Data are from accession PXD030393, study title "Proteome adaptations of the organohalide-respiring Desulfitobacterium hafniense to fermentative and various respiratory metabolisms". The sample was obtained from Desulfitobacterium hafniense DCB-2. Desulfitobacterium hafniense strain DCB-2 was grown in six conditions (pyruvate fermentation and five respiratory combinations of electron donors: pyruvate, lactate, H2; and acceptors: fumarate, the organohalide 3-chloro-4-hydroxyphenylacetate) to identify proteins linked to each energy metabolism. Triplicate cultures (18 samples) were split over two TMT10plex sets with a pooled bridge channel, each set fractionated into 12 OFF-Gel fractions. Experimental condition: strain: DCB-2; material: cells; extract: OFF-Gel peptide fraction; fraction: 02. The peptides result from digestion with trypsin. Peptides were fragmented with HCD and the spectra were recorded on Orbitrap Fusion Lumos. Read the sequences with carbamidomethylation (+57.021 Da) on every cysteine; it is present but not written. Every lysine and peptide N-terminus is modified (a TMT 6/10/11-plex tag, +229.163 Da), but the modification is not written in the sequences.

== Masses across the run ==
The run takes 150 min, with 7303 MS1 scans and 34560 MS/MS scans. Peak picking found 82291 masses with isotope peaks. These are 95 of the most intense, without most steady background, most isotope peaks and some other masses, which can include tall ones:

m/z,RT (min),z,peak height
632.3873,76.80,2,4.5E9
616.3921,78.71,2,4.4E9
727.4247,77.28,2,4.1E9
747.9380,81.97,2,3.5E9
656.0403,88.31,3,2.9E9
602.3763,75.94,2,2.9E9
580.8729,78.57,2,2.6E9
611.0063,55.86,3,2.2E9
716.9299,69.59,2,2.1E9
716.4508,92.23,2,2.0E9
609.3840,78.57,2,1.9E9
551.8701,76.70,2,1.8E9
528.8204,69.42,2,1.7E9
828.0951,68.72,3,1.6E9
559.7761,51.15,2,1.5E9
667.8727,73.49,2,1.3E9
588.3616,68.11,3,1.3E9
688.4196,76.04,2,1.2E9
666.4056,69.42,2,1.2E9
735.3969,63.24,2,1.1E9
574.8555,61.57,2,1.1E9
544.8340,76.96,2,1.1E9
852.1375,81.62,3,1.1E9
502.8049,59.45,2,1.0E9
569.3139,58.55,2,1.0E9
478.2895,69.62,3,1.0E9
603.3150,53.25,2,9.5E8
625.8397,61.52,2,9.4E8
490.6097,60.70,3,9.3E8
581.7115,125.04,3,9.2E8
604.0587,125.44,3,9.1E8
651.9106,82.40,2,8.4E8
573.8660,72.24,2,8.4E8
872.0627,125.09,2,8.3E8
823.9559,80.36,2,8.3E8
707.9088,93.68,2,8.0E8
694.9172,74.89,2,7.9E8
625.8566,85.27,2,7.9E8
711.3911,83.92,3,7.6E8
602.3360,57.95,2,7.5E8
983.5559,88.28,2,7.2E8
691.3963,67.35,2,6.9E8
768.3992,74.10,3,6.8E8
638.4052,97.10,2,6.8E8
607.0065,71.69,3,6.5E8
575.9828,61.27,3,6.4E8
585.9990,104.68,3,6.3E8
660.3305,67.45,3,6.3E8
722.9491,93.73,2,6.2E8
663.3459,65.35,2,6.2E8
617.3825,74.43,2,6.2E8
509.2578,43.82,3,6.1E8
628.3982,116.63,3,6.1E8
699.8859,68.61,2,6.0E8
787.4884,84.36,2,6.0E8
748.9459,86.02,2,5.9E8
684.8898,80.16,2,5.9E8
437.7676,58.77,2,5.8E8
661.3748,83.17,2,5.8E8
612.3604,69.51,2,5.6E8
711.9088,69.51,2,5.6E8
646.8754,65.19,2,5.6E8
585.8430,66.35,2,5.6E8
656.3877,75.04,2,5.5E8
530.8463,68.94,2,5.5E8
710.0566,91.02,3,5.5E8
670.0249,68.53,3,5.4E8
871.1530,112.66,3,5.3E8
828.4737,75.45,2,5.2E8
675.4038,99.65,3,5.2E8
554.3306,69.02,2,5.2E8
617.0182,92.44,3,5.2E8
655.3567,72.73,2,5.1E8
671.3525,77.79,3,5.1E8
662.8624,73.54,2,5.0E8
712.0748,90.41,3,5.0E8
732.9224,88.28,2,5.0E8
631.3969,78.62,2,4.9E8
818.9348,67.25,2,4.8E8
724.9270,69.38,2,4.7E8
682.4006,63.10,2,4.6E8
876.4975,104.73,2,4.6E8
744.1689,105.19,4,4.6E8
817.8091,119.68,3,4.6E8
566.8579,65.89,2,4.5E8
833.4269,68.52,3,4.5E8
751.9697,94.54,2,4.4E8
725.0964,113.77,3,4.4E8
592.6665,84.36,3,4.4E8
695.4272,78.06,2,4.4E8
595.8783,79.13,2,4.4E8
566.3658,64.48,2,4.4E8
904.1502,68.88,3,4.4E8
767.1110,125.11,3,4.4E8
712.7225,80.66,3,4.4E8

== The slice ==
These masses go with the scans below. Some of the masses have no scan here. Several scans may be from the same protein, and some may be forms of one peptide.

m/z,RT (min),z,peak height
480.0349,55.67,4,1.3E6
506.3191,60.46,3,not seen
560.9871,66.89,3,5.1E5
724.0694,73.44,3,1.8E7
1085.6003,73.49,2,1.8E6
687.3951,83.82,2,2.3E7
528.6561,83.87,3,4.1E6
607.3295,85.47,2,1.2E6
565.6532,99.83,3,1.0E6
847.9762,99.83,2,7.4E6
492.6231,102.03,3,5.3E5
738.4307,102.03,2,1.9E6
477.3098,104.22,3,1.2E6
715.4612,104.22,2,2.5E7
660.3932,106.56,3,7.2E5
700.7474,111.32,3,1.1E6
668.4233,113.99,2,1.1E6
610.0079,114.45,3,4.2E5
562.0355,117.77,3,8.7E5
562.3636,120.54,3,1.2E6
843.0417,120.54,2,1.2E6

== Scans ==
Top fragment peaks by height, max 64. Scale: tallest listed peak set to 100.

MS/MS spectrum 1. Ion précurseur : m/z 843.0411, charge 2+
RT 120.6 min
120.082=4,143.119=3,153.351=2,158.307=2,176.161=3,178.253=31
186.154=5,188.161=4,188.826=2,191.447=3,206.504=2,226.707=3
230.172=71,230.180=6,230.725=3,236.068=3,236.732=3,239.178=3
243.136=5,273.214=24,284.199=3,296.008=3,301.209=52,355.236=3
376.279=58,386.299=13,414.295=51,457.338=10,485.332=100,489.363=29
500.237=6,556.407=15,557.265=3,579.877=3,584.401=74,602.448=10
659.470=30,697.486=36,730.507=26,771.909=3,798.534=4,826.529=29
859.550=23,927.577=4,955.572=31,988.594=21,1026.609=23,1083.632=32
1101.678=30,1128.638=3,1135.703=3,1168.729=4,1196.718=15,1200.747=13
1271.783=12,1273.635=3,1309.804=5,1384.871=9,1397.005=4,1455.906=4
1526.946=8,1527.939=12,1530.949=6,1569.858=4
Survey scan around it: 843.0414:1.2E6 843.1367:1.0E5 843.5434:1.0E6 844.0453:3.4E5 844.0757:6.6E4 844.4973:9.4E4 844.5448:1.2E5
ID: ALAVLEQ(deam)AGLIK
How sure: 99%
From: Lipoprotein (Dhaf_1485, B8FP12)
Peaks accounted for: 376.279 -> y1, 489.363 -> y2, 602.448 -> y3, 659.470 -> y4, 730.507 -> y5, 859.550 -> y6, 988.594 -> y7, 1101.678 -> y8, 1200.747 -> y9, 1271.783 -> y10, 1384.871 -> y11, 301.209 -> b1, 414.295 -> b2, 485.332 -> b3, 584.401 -> b4, 697.486 -> b5, 826.529 -> b6, 955.572 -> b7, 1026.609 -> b8, 1083.632 -> b9, 1196.718 -> b10, 1309.804 -> b11, 273.214 -> a1, 386.299 -> a2, 457.338 -> a3, 556.407 -> a4, 798.534 -> a6, 927.577 -> a7, 1168.729 -> a10, 243.136 -> int. LE, 284.199 -> int. LAV, 355.236 -> int. AGLI, 230.172 -> cleaved tag

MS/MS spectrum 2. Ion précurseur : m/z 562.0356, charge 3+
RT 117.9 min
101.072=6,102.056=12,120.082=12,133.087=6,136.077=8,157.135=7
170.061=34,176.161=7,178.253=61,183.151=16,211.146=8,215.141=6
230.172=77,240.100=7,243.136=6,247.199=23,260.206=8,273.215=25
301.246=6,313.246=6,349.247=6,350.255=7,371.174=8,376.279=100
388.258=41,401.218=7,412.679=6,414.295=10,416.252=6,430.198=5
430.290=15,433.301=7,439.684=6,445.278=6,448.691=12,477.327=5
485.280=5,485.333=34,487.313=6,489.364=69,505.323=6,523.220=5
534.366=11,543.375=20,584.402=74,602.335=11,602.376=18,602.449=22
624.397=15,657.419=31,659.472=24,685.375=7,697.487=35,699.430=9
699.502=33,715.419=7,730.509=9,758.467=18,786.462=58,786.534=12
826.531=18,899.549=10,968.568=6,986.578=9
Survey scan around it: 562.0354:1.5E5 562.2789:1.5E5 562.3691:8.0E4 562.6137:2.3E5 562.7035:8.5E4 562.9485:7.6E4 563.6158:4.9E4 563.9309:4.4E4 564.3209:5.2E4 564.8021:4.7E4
Against scan 1, this peptide measures about 0.98 Da lighter. Shared peaks include scan 1's b4, b5, b6, y1, y2, y3, y4 and y5.
ID: ALAVLEQAGLIK
How sure: 99%
From: Lipoprotein (Dhaf_1485, B8FP12)
Peaks accounted for: 376.279 -> y1, 489.364 -> y2, 602.449 -> y3, 659.472 -> y4, 730.509 -> y5, 414.295 -> b2, 485.333 -> b3, 584.402 -> b4, 697.487 -> b5, 826.531 -> b6, 273.215 -> a1, 101.072 -> imm Q, 102.056 -> imm E, 230.172 -> cleaved tag

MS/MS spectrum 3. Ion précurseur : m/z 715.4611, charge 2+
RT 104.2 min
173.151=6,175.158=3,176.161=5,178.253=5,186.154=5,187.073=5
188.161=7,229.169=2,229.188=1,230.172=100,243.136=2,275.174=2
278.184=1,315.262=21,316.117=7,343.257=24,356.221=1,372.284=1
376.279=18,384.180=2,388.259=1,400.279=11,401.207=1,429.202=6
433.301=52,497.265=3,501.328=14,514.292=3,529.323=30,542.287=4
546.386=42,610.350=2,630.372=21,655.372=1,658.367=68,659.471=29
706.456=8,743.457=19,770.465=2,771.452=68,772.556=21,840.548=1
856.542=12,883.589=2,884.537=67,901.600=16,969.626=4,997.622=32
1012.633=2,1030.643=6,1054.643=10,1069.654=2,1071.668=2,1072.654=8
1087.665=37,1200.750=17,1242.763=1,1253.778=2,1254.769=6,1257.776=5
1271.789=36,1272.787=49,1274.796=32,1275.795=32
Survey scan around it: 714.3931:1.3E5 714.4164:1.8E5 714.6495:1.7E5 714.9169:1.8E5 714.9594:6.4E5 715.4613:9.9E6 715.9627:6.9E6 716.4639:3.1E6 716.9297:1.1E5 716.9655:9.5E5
ID: LGEELLLGK
How sure: 99%
From: Ribonuclease 3 (rnc, B8FRR9)
Peaks accounted for: 376.279 -> y1, 433.301 -> y2, 546.386 -> y3, 659.471 -> y4, 772.556 -> y5, 901.600 -> y6, 1030.643 -> y7, 1087.665 -> y8, 343.257 -> b1, 400.279 -> b2, 529.323 -> b3, 658.367 -> b4, 771.452 -> b5, 884.537 -> b6, 997.622 -> b7, 1054.643 -> b8, 883.589 -> y6-H2O, 1012.633 -> y7-H2O, 1069.654 -> y8-H2O, 315.262 -> a1, 372.284 -> a2, 501.328 -> a3, 630.372 -> a4, 743.457 -> a5, 856.542 -> a6, 969.626 -> a7, 706.456 -> precursor-H2O++, 187.073 -> int. GE, 243.136 -> int. EL, 316.117 -> int. GEE, 356.221 -> int. ELL, 429.202 -> int. GEEL, 230.172 -> cleaved tag

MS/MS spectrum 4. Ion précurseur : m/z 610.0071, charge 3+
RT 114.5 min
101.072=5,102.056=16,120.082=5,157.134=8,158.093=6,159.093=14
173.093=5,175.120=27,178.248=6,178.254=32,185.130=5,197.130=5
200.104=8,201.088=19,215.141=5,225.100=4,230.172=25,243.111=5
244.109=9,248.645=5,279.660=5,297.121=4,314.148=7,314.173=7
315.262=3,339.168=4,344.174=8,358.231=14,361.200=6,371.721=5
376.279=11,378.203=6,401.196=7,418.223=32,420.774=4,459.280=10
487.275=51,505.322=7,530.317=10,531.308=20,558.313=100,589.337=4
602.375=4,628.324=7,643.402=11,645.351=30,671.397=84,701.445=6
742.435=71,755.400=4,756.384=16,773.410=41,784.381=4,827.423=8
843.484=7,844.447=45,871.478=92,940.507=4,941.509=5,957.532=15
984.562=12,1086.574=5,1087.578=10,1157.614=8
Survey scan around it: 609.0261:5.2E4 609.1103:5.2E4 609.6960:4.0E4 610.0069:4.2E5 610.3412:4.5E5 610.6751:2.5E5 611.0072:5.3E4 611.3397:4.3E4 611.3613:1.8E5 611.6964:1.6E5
ID: QEAIAELAQNLGWR
How sure: 99%
From: DNA mismatch repair protein MutS domain protein (Dhaf_3595, B8FQS5)
Peaks accounted for: 175.120 -> y1, 361.200 -> y2, 418.223 -> y3, 531.308 -> y4, 645.351 -> y5, 773.410 -> y6, 844.447 -> y7, 957.532 -> y8, 1086.574 -> y9, 1157.614 -> y10, 358.231 -> b1, 487.275 -> b2, 558.313 -> b3, 671.397 -> b4, 742.435 -> b5, 871.478 -> b6, 984.562 -> b7, 158.093 -> y1-NH3, 344.174 -> y2-NH3, 401.196 -> y3-NH3, 628.324 -> y5-NH3, 756.384 -> y6-NH3, 827.423 -> y7-NH3, 940.507 -> y8-NH3, 459.280 -> a2, 530.317 -> a3, 643.402 -> a4, 843.484 -> a6, 157.134 -> int. AI-CO, 173.093 -> int. EA-CO, 185.130 -> int. AI, 200.104 -> int. AQ, 201.088 -> int. EA, 243.111 -> int. QN, 244.109 -> int. GW, 314.148 -> int. AQN, 314.173 -> int. EAI, 101.072 -> imm Q, 102.056 -> imm E, 159.093 -> imm W, 230.172 -> cleaved tag

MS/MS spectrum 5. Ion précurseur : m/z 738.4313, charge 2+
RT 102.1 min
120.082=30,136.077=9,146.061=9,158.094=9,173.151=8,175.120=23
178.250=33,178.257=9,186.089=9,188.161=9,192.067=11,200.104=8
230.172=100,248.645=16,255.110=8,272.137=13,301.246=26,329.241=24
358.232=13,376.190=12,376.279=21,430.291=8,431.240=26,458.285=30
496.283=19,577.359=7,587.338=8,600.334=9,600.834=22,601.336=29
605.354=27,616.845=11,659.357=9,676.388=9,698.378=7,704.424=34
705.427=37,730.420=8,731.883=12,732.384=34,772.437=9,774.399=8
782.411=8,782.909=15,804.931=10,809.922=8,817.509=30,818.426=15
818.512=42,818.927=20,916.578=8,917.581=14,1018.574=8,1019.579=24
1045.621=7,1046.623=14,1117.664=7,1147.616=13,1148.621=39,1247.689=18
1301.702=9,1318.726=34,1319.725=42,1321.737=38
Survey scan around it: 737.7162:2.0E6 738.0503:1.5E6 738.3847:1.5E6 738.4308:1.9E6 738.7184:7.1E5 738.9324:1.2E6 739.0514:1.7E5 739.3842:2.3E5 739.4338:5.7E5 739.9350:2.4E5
ID: VEFVLVEAANR
How sure: 99%
From: Extracellular solute-binding protein family 3 (Dhaf_4582, B8FWT5)
Peaks accounted for: 175.120 -> y1, 431.240 -> y4, 659.357 -> y6, 772.437 -> y7, 1018.574 -> y9, 1147.616 -> y10, 329.241 -> b1, 458.285 -> b2, 605.354 -> b3, 704.424 -> b4, 817.509 -> b5, 916.578 -> b6, 1045.621 -> b7, 158.094 -> y1-NH3, 272.137 -> y2-NH3, 587.338 -> b3-H2O, 301.246 -> a1, 430.291 -> a2, 577.359 -> a3, 376.190 -> int. EFV, 120.082 -> imm F, 230.172 -> cleaved tag

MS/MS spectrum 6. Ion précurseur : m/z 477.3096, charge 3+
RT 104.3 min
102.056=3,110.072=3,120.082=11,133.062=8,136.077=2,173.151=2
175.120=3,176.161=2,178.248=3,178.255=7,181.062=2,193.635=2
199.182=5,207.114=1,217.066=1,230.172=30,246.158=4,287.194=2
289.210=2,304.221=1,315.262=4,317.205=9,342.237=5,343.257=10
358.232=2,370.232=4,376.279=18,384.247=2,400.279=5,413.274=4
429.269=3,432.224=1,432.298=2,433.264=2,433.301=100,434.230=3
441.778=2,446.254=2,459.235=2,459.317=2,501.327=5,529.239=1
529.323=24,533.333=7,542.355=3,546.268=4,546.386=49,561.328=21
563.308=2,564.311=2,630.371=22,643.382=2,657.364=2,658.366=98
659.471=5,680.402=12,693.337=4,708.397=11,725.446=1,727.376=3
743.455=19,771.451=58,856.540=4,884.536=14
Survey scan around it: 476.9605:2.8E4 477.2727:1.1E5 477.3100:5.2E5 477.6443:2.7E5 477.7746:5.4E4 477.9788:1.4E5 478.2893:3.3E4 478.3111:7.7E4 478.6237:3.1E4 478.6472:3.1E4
Same neutral mass as scan 3, in a different charge state and at about the same time. Shared peaks include scan 3's b3, b4, b5, b6, y1, y2, y3 and y4.
ID: LGEELLLGK
How sure: 99%
From: Ribonuclease 3 (rnc, B8FRR9)
Peaks accounted for: 376.279 -> y1, 433.301 -> y2, 546.386 -> y3, 659.471 -> y4, 343.257 -> b1, 400.279 -> b2, 529.323 -> b3, 658.366 -> b4, 771.451 -> b5, 884.536 -> b6, 315.262 -> a1, 501.327 -> a3, 630.371 -> a4, 743.455 -> a5, 856.540 -> a6, 102.056 -> imm E, 230.172 -> cleaved tag

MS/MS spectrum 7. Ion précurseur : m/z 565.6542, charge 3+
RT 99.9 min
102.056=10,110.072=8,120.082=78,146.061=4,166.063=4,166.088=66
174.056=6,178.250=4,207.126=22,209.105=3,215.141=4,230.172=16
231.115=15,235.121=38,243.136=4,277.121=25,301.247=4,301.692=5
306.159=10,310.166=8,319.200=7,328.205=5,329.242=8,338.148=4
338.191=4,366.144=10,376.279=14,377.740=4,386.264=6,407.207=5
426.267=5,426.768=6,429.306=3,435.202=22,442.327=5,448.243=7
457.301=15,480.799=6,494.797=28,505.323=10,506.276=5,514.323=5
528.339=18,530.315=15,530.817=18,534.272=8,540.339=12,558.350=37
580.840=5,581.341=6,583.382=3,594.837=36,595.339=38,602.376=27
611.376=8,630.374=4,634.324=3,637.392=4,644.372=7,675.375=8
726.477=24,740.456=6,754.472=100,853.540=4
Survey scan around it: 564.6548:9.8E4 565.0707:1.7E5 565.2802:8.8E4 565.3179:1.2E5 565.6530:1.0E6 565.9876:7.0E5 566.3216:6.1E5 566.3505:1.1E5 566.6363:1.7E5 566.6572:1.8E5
ID: VGATPVPHAEVLEF
How sure: 99%
From: Lipoprotein (Dhaf_1485, B8FP12)
Peaks accounted for: 166.088 -> y1, 329.242 -> b1, 386.264 -> b2, 457.301 -> b3, 558.350 -> b4, 754.472 -> b6, 494.797 -> b8++, 530.315 -> b9++, 594.837 -> b10++, 644.372 -> b11++, 277.121 -> y2-H2O, 540.339 -> b4-H2O, 637.392 -> b5-H2O, 301.247 -> a1, 429.306 -> a3, 726.477 -> a6, 207.126 -> int. PH-CO, 209.105 -> int. HA, 215.141 -> int. LE-CO, 235.121 -> int. PH, 243.136 -> int. LE, 306.159 -> int. PHA, 338.148 -> int. HAE, 435.202 -> int. PHAE, 534.272 -> int. PHAEV, 102.056 -> imm E, 110.072 -> imm H, 120.082 -> imm F, 230.172 -> cleaved tag, 530.817 -> b9++ isotope, 595.339 -> b10++ isotope

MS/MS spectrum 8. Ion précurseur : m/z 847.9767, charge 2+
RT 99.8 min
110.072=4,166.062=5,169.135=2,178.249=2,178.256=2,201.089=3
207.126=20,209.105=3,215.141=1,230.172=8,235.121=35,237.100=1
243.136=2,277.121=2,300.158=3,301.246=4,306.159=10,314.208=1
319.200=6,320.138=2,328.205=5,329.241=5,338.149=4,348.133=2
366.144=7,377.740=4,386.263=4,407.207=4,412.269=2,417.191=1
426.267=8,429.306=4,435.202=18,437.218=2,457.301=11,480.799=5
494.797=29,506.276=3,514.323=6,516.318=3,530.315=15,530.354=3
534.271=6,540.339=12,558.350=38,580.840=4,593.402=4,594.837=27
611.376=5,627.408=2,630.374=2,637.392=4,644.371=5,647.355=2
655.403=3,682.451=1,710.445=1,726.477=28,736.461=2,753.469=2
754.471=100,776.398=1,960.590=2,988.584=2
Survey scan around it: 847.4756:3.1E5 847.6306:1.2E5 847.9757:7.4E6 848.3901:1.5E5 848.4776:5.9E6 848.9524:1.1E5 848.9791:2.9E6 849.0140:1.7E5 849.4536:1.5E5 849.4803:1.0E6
Same neutral mass as scan 7, at another charge and at about the same time. Recurring here: that scan's b2, b3, b4, b6, b8++, b9++, b10++ and b11++.
ID: VGATPVPHAEVLEF
How sure: 99%
From: Lipoprotein (Dhaf_1485, B8FP12)
Peaks accounted for: 329.241 -> b1, 386.263 -> b2, 457.301 -> b3, 558.350 -> b4, 655.403 -> b5, 754.471 -> b6, 988.584 -> b8, 494.797 -> b8++, 530.315 -> b9++, 594.837 -> b10++, 644.371 -> b11++, 277.121 -> y2-H2O, 540.339 -> b4-H2O, 637.392 -> b5-H2O, 736.461 -> b6-H2O, 301.246 -> a1, 429.306 -> a3, 530.354 -> a4, 627.408 -> a5, 726.477 -> a6, 960.590 -> a8, 201.089 -> int. AE, 207.126 -> int. PH-CO, 209.105 -> int. HA, 215.141 -> int. LE-CO, 235.121 -> int. PH, 243.136 -> int. LE, 300.158 -> int. AEV, 306.159 -> int. PHA, 320.138 -> int. HAE-H2O, 338.149 -> int. HAE, 435.202 -> int. PHAE, 437.218 -> int. HAEV, 534.271 -> int. PHAEV, 647.355 -> int. PHAEVL, 110.072 -> imm H, 230.172 -> cleaved tag

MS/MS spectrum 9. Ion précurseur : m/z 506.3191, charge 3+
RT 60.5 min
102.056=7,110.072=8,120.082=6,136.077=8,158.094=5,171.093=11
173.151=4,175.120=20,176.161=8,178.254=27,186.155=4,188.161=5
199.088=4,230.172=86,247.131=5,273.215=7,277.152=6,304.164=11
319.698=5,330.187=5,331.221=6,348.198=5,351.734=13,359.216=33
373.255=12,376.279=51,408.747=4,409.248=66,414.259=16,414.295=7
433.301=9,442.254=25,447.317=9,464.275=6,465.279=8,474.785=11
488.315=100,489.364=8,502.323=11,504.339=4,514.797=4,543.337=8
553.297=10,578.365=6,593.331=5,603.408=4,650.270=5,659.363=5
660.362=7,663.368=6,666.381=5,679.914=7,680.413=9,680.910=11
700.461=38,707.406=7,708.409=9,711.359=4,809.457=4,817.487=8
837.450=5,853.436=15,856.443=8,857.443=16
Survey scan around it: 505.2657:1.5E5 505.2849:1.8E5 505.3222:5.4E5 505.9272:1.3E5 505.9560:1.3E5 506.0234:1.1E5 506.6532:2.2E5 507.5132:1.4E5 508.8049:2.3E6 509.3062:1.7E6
ID: KDDPNLK
How sure: 95%
From: Lipoprotein (Dhaf_1485, B8FP12)
Peaks accounted for: 376.279 -> y1, 489.364 -> y2, 603.408 -> y3, 700.461 -> y4, 351.734 -> b2++, 817.487 -> b3, 409.248 -> b3++, 514.797 -> b5++, 230.172 -> cleaved tag

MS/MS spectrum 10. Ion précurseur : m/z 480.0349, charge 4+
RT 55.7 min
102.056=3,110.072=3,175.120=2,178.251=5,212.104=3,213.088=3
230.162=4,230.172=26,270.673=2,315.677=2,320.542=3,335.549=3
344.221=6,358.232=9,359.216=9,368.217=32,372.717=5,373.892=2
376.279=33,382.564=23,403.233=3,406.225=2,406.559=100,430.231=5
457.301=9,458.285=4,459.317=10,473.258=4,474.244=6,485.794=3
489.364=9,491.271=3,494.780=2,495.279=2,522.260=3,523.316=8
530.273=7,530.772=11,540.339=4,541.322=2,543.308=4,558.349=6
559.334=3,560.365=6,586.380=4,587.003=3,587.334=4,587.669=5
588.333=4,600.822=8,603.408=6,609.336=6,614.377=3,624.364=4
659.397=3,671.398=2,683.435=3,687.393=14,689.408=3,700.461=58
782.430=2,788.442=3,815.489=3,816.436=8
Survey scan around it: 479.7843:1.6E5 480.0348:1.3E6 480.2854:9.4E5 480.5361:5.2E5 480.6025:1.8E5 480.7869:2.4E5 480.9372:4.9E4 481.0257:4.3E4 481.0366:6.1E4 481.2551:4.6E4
Against scan 9, the neutral mass is about 400.18 Da heavier. Shared peaks include that scan's y1, y2, y3 and y4. Shifted by that mass, divided by the ion's charge: that scan's b3++ to 609.336 (b6++ here).
ID: EDRKDDPNLK
How sure: 99%
From: Lipoprotein (Dhaf_1485, B8FP12)
Peaks accounted for: 376.279 -> y1, 489.364 -> y2, 603.408 -> y3, 700.461 -> y4, 815.489 -> y5, 359.216 -> b1, 474.244 -> b2, 315.677 -> b3++, 368.217 -> b5+++, 609.336 -> b6++, 406.559 -> b6+++, 586.380 -> y3-NH3, 683.435 -> y4-NH3, 485.794 -> b4-NH3++, 543.308 -> b5-NH3++, 600.822 -> b6-NH3++, 212.104 -> int. PN, 213.088 -> int. DP, 102.056 -> imm E, 230.172 -> cleaved tag

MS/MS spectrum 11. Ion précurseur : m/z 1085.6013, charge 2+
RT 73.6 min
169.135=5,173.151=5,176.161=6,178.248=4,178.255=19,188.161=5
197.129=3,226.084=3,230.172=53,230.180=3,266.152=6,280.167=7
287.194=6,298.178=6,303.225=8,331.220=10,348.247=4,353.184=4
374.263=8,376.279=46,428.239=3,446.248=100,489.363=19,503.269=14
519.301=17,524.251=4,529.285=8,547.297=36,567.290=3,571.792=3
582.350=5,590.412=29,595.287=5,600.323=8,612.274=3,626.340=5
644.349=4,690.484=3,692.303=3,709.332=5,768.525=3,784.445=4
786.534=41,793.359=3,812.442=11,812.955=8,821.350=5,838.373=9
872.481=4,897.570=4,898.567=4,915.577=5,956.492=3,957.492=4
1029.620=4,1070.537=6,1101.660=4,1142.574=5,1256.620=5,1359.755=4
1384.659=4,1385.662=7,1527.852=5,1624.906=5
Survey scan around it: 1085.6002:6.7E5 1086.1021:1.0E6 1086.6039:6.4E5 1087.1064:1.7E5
ID: TDTPPASGNANEPVTIK
How sure: 99%
From: Lipoprotein (Dhaf_1485, B8FP12)
Peaks accounted for: 376.279 -> y1, 489.363 -> y2, 590.412 -> y3, 786.534 -> y5, 915.577 -> y6, 1029.620 -> y7, 331.220 -> b1, 446.248 -> b2, 547.297 -> b3, 644.349 -> b4, 812.442 -> b6, 956.492 -> b8, 1070.537 -> b9, 1384.659 -> b12, 768.525 -> y5-H2O, 897.570 -> y6-H2O, 428.239 -> b2-H2O, 529.285 -> b3-H2O, 626.340 -> b4-H2O, 303.225 -> a1, 519.301 -> a3, 784.445 -> a6, 169.135 -> int. PV-CO, 197.129 -> int. PV, 266.152 -> int. PPA, 280.167 -> int. PVT-H2O, 298.178 -> int. PVT, 353.184 -> int. PPAS, 524.251 -> int. PPASGN, 230.172 -> cleaved tag, 898.567 -> y6-H2O isotope, 1385.662 -> b12 isotope

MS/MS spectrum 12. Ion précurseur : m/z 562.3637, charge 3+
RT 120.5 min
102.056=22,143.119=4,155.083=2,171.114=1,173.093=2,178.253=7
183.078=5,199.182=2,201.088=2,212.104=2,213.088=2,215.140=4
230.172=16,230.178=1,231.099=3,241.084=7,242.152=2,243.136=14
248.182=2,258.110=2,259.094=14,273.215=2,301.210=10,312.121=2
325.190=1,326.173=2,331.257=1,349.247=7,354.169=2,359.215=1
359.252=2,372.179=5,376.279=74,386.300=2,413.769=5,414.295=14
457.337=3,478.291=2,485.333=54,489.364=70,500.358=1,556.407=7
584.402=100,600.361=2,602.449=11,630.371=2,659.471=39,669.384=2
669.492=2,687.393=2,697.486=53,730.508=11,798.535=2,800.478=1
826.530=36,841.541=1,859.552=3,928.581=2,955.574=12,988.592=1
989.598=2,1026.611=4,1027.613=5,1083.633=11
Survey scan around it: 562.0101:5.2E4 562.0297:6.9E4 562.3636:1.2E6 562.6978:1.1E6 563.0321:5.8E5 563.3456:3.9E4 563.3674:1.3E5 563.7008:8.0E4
Same neutral mass as scan 1, at another charge and at about the same time. Recurring here: scan 1's b9, y1, y2, y3, y4, y5, y6 and y7.
ID: ALAVLEQ(deam)AGLIK
How sure: 99%
From: Lipoprotein (Dhaf_1485, B8FP12)
Peaks accounted for: 376.279 -> y1, 489.364 -> y2, 602.449 -> y3, 659.471 -> y4, 730.508 -> y5, 859.552 -> y6, 988.592 -> y7, 301.210 -> b1, 414.295 -> b2, 485.333 -> b3, 584.402 -> b4, 697.486 -> b5, 826.530 -> b6, 955.574 -> b7, 1026.611 -> b8, 1083.633 -> b9, 359.252 -> y1-NH3, 273.215 -> a1, 386.300 -> a2, 457.337 -> a3, 556.407 -> a4, 669.492 -> a5, 798.535 -> a6, 143.119 -> int. AV-CO, 171.114 -> int. AV, 173.093 -> int. Q(deam)A-CO, 201.088 -> int. Q(deam)A, 215.140 -> int. LE-CO, 231.099 -> int. EQ(deam)-CO, 241.084 -> int. EQ(deam)-H2O, 242.152 -> int. AGL, 243.136 -> int. LE, 258.110 -> int. Q(deam)AG, 259.094 -> int. EQ(deam), 354.169 -> int. LEQ(deam)-H2O, 372.179 -> int. LEQ(deam), 102.056 -> imm E, 230.172 -> cleaved tag, 1027.613 -> b8 isotope

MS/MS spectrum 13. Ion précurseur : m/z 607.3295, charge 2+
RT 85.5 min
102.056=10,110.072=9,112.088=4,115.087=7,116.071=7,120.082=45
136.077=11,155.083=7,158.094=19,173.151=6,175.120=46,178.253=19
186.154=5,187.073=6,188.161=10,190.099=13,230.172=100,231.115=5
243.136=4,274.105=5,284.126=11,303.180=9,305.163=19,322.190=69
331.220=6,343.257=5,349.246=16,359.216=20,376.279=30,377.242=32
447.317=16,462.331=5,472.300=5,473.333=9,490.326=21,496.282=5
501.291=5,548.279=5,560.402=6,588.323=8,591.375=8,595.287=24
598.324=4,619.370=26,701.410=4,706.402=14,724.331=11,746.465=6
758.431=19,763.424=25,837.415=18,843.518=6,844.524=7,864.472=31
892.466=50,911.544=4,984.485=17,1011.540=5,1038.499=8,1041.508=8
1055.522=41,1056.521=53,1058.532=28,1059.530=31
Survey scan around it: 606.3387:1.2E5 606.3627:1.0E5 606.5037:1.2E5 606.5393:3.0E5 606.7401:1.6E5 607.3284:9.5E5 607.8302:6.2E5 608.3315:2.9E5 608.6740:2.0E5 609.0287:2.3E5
ID: FLESGEFR
How sure: 99%
From: Stage 0 sporulation protein A homolog (Dhaf_4674, B8FXS0)
Peaks accounted for: 175.120 -> y1, 322.190 -> y2, 595.287 -> y5, 724.331 -> y6, 837.415 -> y7, 377.242 -> b1, 490.326 -> b2, 619.370 -> b3, 706.402 -> b4, 763.424 -> b5, 892.466 -> b6, 158.094 -> y1-NH3, 305.163 -> y2-NH3, 349.246 -> a1, 462.331 -> a2, 591.375 -> a3, 864.472 -> a6, 598.324 -> precursor-H2O++, 187.073 -> int. GE, 243.136 -> int. LE, 274.105 -> int. ESG, 102.056 -> imm E, 112.088 -> imm R-NH3, 120.082 -> imm F, 230.172 -> cleaved tag

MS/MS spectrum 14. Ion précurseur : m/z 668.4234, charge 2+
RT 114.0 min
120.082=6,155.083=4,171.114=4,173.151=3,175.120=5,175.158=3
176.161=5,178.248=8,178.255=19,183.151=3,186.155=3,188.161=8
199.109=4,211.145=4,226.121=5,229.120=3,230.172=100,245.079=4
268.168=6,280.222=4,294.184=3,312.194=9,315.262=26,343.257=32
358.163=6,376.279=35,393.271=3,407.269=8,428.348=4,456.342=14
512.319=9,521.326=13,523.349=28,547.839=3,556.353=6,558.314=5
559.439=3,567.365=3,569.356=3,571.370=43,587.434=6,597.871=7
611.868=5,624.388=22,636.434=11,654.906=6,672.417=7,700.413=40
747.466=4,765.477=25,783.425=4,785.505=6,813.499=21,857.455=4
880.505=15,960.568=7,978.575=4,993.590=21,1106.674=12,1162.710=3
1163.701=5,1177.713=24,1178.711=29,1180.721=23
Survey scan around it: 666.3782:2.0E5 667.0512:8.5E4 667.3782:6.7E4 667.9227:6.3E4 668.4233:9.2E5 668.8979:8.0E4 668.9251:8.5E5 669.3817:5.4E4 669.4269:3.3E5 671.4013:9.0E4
ID: LLDEIFK
How sure: 99%
From: DNA mismatch repair protein MutS domain protein (Dhaf_3595, B8FQS5)
Peaks accounted for: 376.279 -> y1, 523.349 -> y2, 636.434 -> y3, 765.477 -> y4, 880.505 -> y5, 993.590 -> y6, 343.257 -> b1, 456.342 -> b2, 571.370 -> b3, 700.413 -> b4, 813.499 -> b5, 960.568 -> b6, 747.466 -> y4-H2O, 315.262 -> a1, 428.348 -> a2, 672.417 -> a4, 785.505 -> a5, 229.120 -> int. LD, 245.079 -> int. DE, 358.163 -> int. LDE, 120.082 -> imm F, 230.172 -> cleaved tag

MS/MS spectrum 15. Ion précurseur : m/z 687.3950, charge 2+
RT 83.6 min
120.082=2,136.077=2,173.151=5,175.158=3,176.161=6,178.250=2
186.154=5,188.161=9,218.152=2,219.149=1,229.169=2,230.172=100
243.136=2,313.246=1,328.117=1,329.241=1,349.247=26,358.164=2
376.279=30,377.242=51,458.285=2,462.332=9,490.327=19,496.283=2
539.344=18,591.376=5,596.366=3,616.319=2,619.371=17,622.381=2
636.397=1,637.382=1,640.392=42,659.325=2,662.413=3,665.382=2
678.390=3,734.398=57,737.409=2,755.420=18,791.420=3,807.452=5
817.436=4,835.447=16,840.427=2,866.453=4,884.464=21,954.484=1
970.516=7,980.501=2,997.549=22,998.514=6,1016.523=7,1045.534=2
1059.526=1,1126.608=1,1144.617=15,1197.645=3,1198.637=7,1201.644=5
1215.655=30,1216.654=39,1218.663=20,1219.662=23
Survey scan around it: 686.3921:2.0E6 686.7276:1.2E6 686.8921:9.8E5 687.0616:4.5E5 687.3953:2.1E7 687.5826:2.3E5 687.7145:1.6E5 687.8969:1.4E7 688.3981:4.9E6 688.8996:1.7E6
ID: FIEDTYK
How sure: 99%
From: Lipoprotein (Dhaf_1485, B8FP12)
Peaks accounted for: 376.279 -> y1, 539.344 -> y2, 640.392 -> y3, 755.420 -> y4, 884.464 -> y5, 997.549 -> y6, 377.242 -> b1, 490.327 -> b2, 619.371 -> b3, 734.398 -> b4, 835.447 -> b5, 998.514 -> b6, 622.381 -> y3-H2O, 737.409 -> y4-H2O, 866.453 -> y5-H2O, 817.436 -> b5-H2O, 980.501 -> b6-H2O, 349.247 -> a1, 462.332 -> a2, 591.376 -> a3, 807.452 -> a5, 970.516 -> a6, 678.390 -> precursor-H2O++, 243.136 -> int. IE, 358.164 -> int. IED, 120.082 -> imm F, 136.077 -> imm Y, 230.172 -> cleaved tag

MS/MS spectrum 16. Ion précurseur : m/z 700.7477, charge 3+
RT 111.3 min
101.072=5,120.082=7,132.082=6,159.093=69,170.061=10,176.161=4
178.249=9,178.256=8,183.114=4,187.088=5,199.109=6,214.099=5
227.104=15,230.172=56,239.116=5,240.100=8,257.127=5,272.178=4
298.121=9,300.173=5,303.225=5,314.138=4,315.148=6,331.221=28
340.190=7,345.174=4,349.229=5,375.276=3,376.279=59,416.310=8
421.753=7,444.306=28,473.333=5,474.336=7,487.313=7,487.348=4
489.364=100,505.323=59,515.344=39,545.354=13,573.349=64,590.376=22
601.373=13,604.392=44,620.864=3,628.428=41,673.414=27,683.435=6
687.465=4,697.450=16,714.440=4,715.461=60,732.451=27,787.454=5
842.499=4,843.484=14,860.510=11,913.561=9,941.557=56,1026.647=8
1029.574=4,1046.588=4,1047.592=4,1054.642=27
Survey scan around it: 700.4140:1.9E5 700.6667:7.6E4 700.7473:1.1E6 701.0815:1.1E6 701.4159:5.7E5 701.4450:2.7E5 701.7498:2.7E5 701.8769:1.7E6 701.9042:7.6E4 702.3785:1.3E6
ID: TLALSPELWQQVEK
How sure: 99%
From: RNA polymerase sigma factor SigI (sigI, B8FZ04)
Peaks accounted for: 376.279 -> y1, 505.323 -> y2, 604.392 -> y3, 732.451 -> y4, 860.510 -> y5, 1046.588 -> y6, 331.221 -> b1, 444.306 -> b2, 515.344 -> b3, 628.428 -> b4, 715.461 -> b5, 941.557 -> b7, 1054.642 -> b8, 487.313 -> y2-H2O, 714.440 -> y4-H2O, 842.499 -> y5-H2O, 843.484 -> y5-NH3, 421.753 -> y5-H2O++, 1029.574 -> y6-NH3, 697.450 -> b5-H2O, 303.225 -> a1, 416.310 -> a2, 487.348 -> a3, 687.465 -> a5, 913.561 -> a7, 1026.647 -> a8, 199.109 -> int. PE-CO, 227.104 -> int. PE, 257.127 -> int. QQ, 272.178 -> int. LW-CO, 300.173 -> int. LW, 314.138 -> int. SPE, 315.148 -> int. WQ, 340.190 -> int. PEL, 101.072 -> imm Q, 159.093 -> imm W, 230.172 -> cleaved tag, 1047.592 -> y6 isotope

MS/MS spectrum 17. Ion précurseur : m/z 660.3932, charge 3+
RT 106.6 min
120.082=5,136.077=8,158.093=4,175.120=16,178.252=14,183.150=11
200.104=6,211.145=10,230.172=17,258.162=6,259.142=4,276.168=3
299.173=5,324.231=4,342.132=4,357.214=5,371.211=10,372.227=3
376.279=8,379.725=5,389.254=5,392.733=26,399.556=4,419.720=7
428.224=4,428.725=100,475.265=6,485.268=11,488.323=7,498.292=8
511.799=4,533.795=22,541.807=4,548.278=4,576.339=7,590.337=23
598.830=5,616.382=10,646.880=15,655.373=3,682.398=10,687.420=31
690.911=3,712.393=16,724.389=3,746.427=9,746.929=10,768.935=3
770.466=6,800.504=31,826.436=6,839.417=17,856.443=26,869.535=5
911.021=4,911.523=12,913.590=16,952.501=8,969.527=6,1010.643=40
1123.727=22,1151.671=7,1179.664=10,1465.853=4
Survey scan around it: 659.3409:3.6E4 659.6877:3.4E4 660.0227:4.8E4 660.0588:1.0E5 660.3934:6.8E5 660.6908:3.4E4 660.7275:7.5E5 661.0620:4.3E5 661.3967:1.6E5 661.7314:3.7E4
ID: ERPEDIPLIAQVLTR
How sure: 98%
From: HTH-type transcriptional regulatory protein TyrR (Dhaf_1326, B8G264)
Peaks accounted for: 175.120 -> y1, 276.168 -> y2, 389.254 -> y3, 488.323 -> y4, 616.382 -> y5, 687.420 -> y6, 800.504 -> y7, 913.590 -> y8, 1010.643 -> y9, 1123.727 -> y10, 258.162 -> b2++, 371.211 -> b4++, 856.443 -> b5, 428.725 -> b5++, 969.527 -> b6, 485.268 -> b6++, 533.795 -> b7++, 1179.664 -> b8, 590.337 -> b8++, 646.880 -> b9++, 682.398 -> b10++, 746.427 -> b11++, 158.093 -> y1-NH3, 259.142 -> y2-NH3, 372.227 -> y3-NH3, 498.292 -> b2-NH3, 724.389 -> b4-NH3, 839.417 -> b5-NH3, 419.720 -> b5-H2O++, 952.501 -> b6-NH3, 1151.671 -> a8, 183.150 -> int. IP-CO, 200.104 -> int. AQ, 211.145 -> int. IP, 299.173 -> int. AQV, 324.231 -> int. IPL, 342.132 -> int. PED, 230.172 -> cleaved tag, 746.929 -> b11++ isotope

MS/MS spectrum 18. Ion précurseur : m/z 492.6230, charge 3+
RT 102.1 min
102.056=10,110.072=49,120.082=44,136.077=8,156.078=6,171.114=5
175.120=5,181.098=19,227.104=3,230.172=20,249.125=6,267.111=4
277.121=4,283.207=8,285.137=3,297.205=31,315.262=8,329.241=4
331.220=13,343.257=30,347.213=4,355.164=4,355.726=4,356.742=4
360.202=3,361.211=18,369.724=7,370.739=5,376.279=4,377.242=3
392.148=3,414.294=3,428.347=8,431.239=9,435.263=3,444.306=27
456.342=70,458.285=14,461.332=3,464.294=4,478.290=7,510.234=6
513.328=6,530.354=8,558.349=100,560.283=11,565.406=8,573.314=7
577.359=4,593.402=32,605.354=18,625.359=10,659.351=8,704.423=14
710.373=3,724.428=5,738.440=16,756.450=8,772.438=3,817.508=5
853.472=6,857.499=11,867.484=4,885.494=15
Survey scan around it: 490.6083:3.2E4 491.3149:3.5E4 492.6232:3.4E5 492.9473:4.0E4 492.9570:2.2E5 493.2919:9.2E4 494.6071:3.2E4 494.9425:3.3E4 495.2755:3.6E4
Same neutral mass as scan 5, in a different charge state and at about the same time. Shared peaks include scan 5's b2, b3, b4, b5, y1, y4, y6 and y7.
ID: VEFVLVEAANR
How sure: 99%
From: Extracellular solute-binding protein family 3 (Dhaf_4582, B8FWT5)
Peaks accounted for: 175.120 -> y1, 360.202 -> y3, 431.239 -> y4, 560.283 -> y5, 659.351 -> y6, 772.438 -> y7, 329.241 -> b1, 458.285 -> b2, 605.354 -> b3, 704.423 -> b4, 817.508 -> b5, 577.359 -> a3, 102.056 -> imm E, 120.082 -> imm F, 230.172 -> cleaved tag

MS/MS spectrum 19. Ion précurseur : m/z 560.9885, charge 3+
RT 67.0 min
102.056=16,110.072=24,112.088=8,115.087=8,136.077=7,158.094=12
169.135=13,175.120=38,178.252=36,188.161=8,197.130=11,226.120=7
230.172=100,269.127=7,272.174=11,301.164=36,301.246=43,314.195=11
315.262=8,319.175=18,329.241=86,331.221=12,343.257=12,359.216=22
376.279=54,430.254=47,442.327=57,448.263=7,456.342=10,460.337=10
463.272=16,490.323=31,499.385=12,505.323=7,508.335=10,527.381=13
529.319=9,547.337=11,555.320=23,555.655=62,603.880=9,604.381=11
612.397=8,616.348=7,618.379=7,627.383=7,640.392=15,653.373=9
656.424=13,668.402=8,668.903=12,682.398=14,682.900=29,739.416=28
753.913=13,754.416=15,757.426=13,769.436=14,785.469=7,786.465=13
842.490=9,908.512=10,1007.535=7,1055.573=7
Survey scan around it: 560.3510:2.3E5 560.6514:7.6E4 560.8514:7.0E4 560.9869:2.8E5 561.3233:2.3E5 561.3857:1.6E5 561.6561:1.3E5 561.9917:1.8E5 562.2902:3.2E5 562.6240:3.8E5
ID: ILAEEGPDHNK
How sure: 99%
From: Ribonuclease 3 (rnc, B8FRR9)
Peaks accounted for: 376.279 -> y1, 490.323 -> y2, 627.383 -> y3, 314.195 -> y3++, 343.257 -> b1, 456.342 -> b2, 527.381 -> b3, 656.424 -> b4, 785.469 -> b5, 842.490 -> b6, 315.262 -> a1, 499.385 -> a3, 102.056 -> imm E, 110.072 -> imm H, 230.172 -> cleaved tag

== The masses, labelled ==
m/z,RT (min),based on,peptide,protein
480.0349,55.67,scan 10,EDRKDDPNLK,Lipoprotein (B8FP12)
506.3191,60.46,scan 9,KDDPNLK,Lipoprotein (B8FP12)
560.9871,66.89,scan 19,ILAEEGPDHNK,rnc
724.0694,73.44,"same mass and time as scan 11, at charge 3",TDTPPASGNANEPVTIK,Lipoprotein (B8FP12)
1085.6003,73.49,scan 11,TDTPPASGNANEPVTIK,Lipoprotein (B8FP12)
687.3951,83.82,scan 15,FIEDTYK,Lipoprotein (B8FP12)
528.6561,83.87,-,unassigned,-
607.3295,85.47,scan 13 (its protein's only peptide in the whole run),FLESGEFR,Stage 0 sporulation protein A homolog (B8FXS0) (rests on one peptide)
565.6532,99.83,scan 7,VGATPVPHAEVLEF,Lipoprotein (B8FP12)
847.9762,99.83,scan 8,VGATPVPHAEVLEF,Lipoprotein (B8FP12)
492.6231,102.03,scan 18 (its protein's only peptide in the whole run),VEFVLVEAANR,Extracellular solute-binding protein family 3 (B8FWT5) (rests on one peptide)
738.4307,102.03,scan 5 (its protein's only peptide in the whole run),VEFVLVEAANR,Extracellular solute-binding protein family 3 (B8FWT5) (rests on one peptide)
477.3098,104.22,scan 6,LGEELLLGK,rnc
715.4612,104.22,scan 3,LGEELLLGK,rnc
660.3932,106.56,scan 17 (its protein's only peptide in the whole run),ERPEDIPLIAQVLTR,HTH-type transcriptional regulatory protein TyrR (B8G264) (rests on one peptide)
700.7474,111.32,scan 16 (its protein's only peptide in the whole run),TLALSPELWQQVEK,sigI (rests on one peptide)
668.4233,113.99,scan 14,LLDEIFK,DNA mismatch repair protein MutS domain protein (B8FQS5)
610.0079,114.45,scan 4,QEAIAELAQNLGWR,DNA mismatch repair protein MutS domain protein (B8FQS5)
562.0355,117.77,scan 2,ALAVLEQAGLIK,Lipoprotein (B8FP12)
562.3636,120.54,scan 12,ALAVLEQ(deam)AGLIK,Lipoprotein (B8FP12)
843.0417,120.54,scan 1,ALAVLEQ(deam)AGLIK,Lipoprotein (B8FP12)

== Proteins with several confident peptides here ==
- Scans 1, 2, 7, 8, 9, 10, 11, 12 and 15: 6 peptides of Lipoprotein (Dhaf_1485, B8FP12). These scans cover residues 30-60, 155-166, 245-254 and 268-274 of its 281 residues.
- Scans 3, 6 and 19: 2 peptides of Ribonuclease 3 (rnc, B8FRR9). These scans cover residues 126-134 and 210-220 of its 262 residues.
- Scans 4 and 14: 2 peptides of DNA mismatch repair protein MutS domain protein (Dhaf_3595, B8FQS5). These scans cover residues 165-178 and 512-518 of its 607 residues.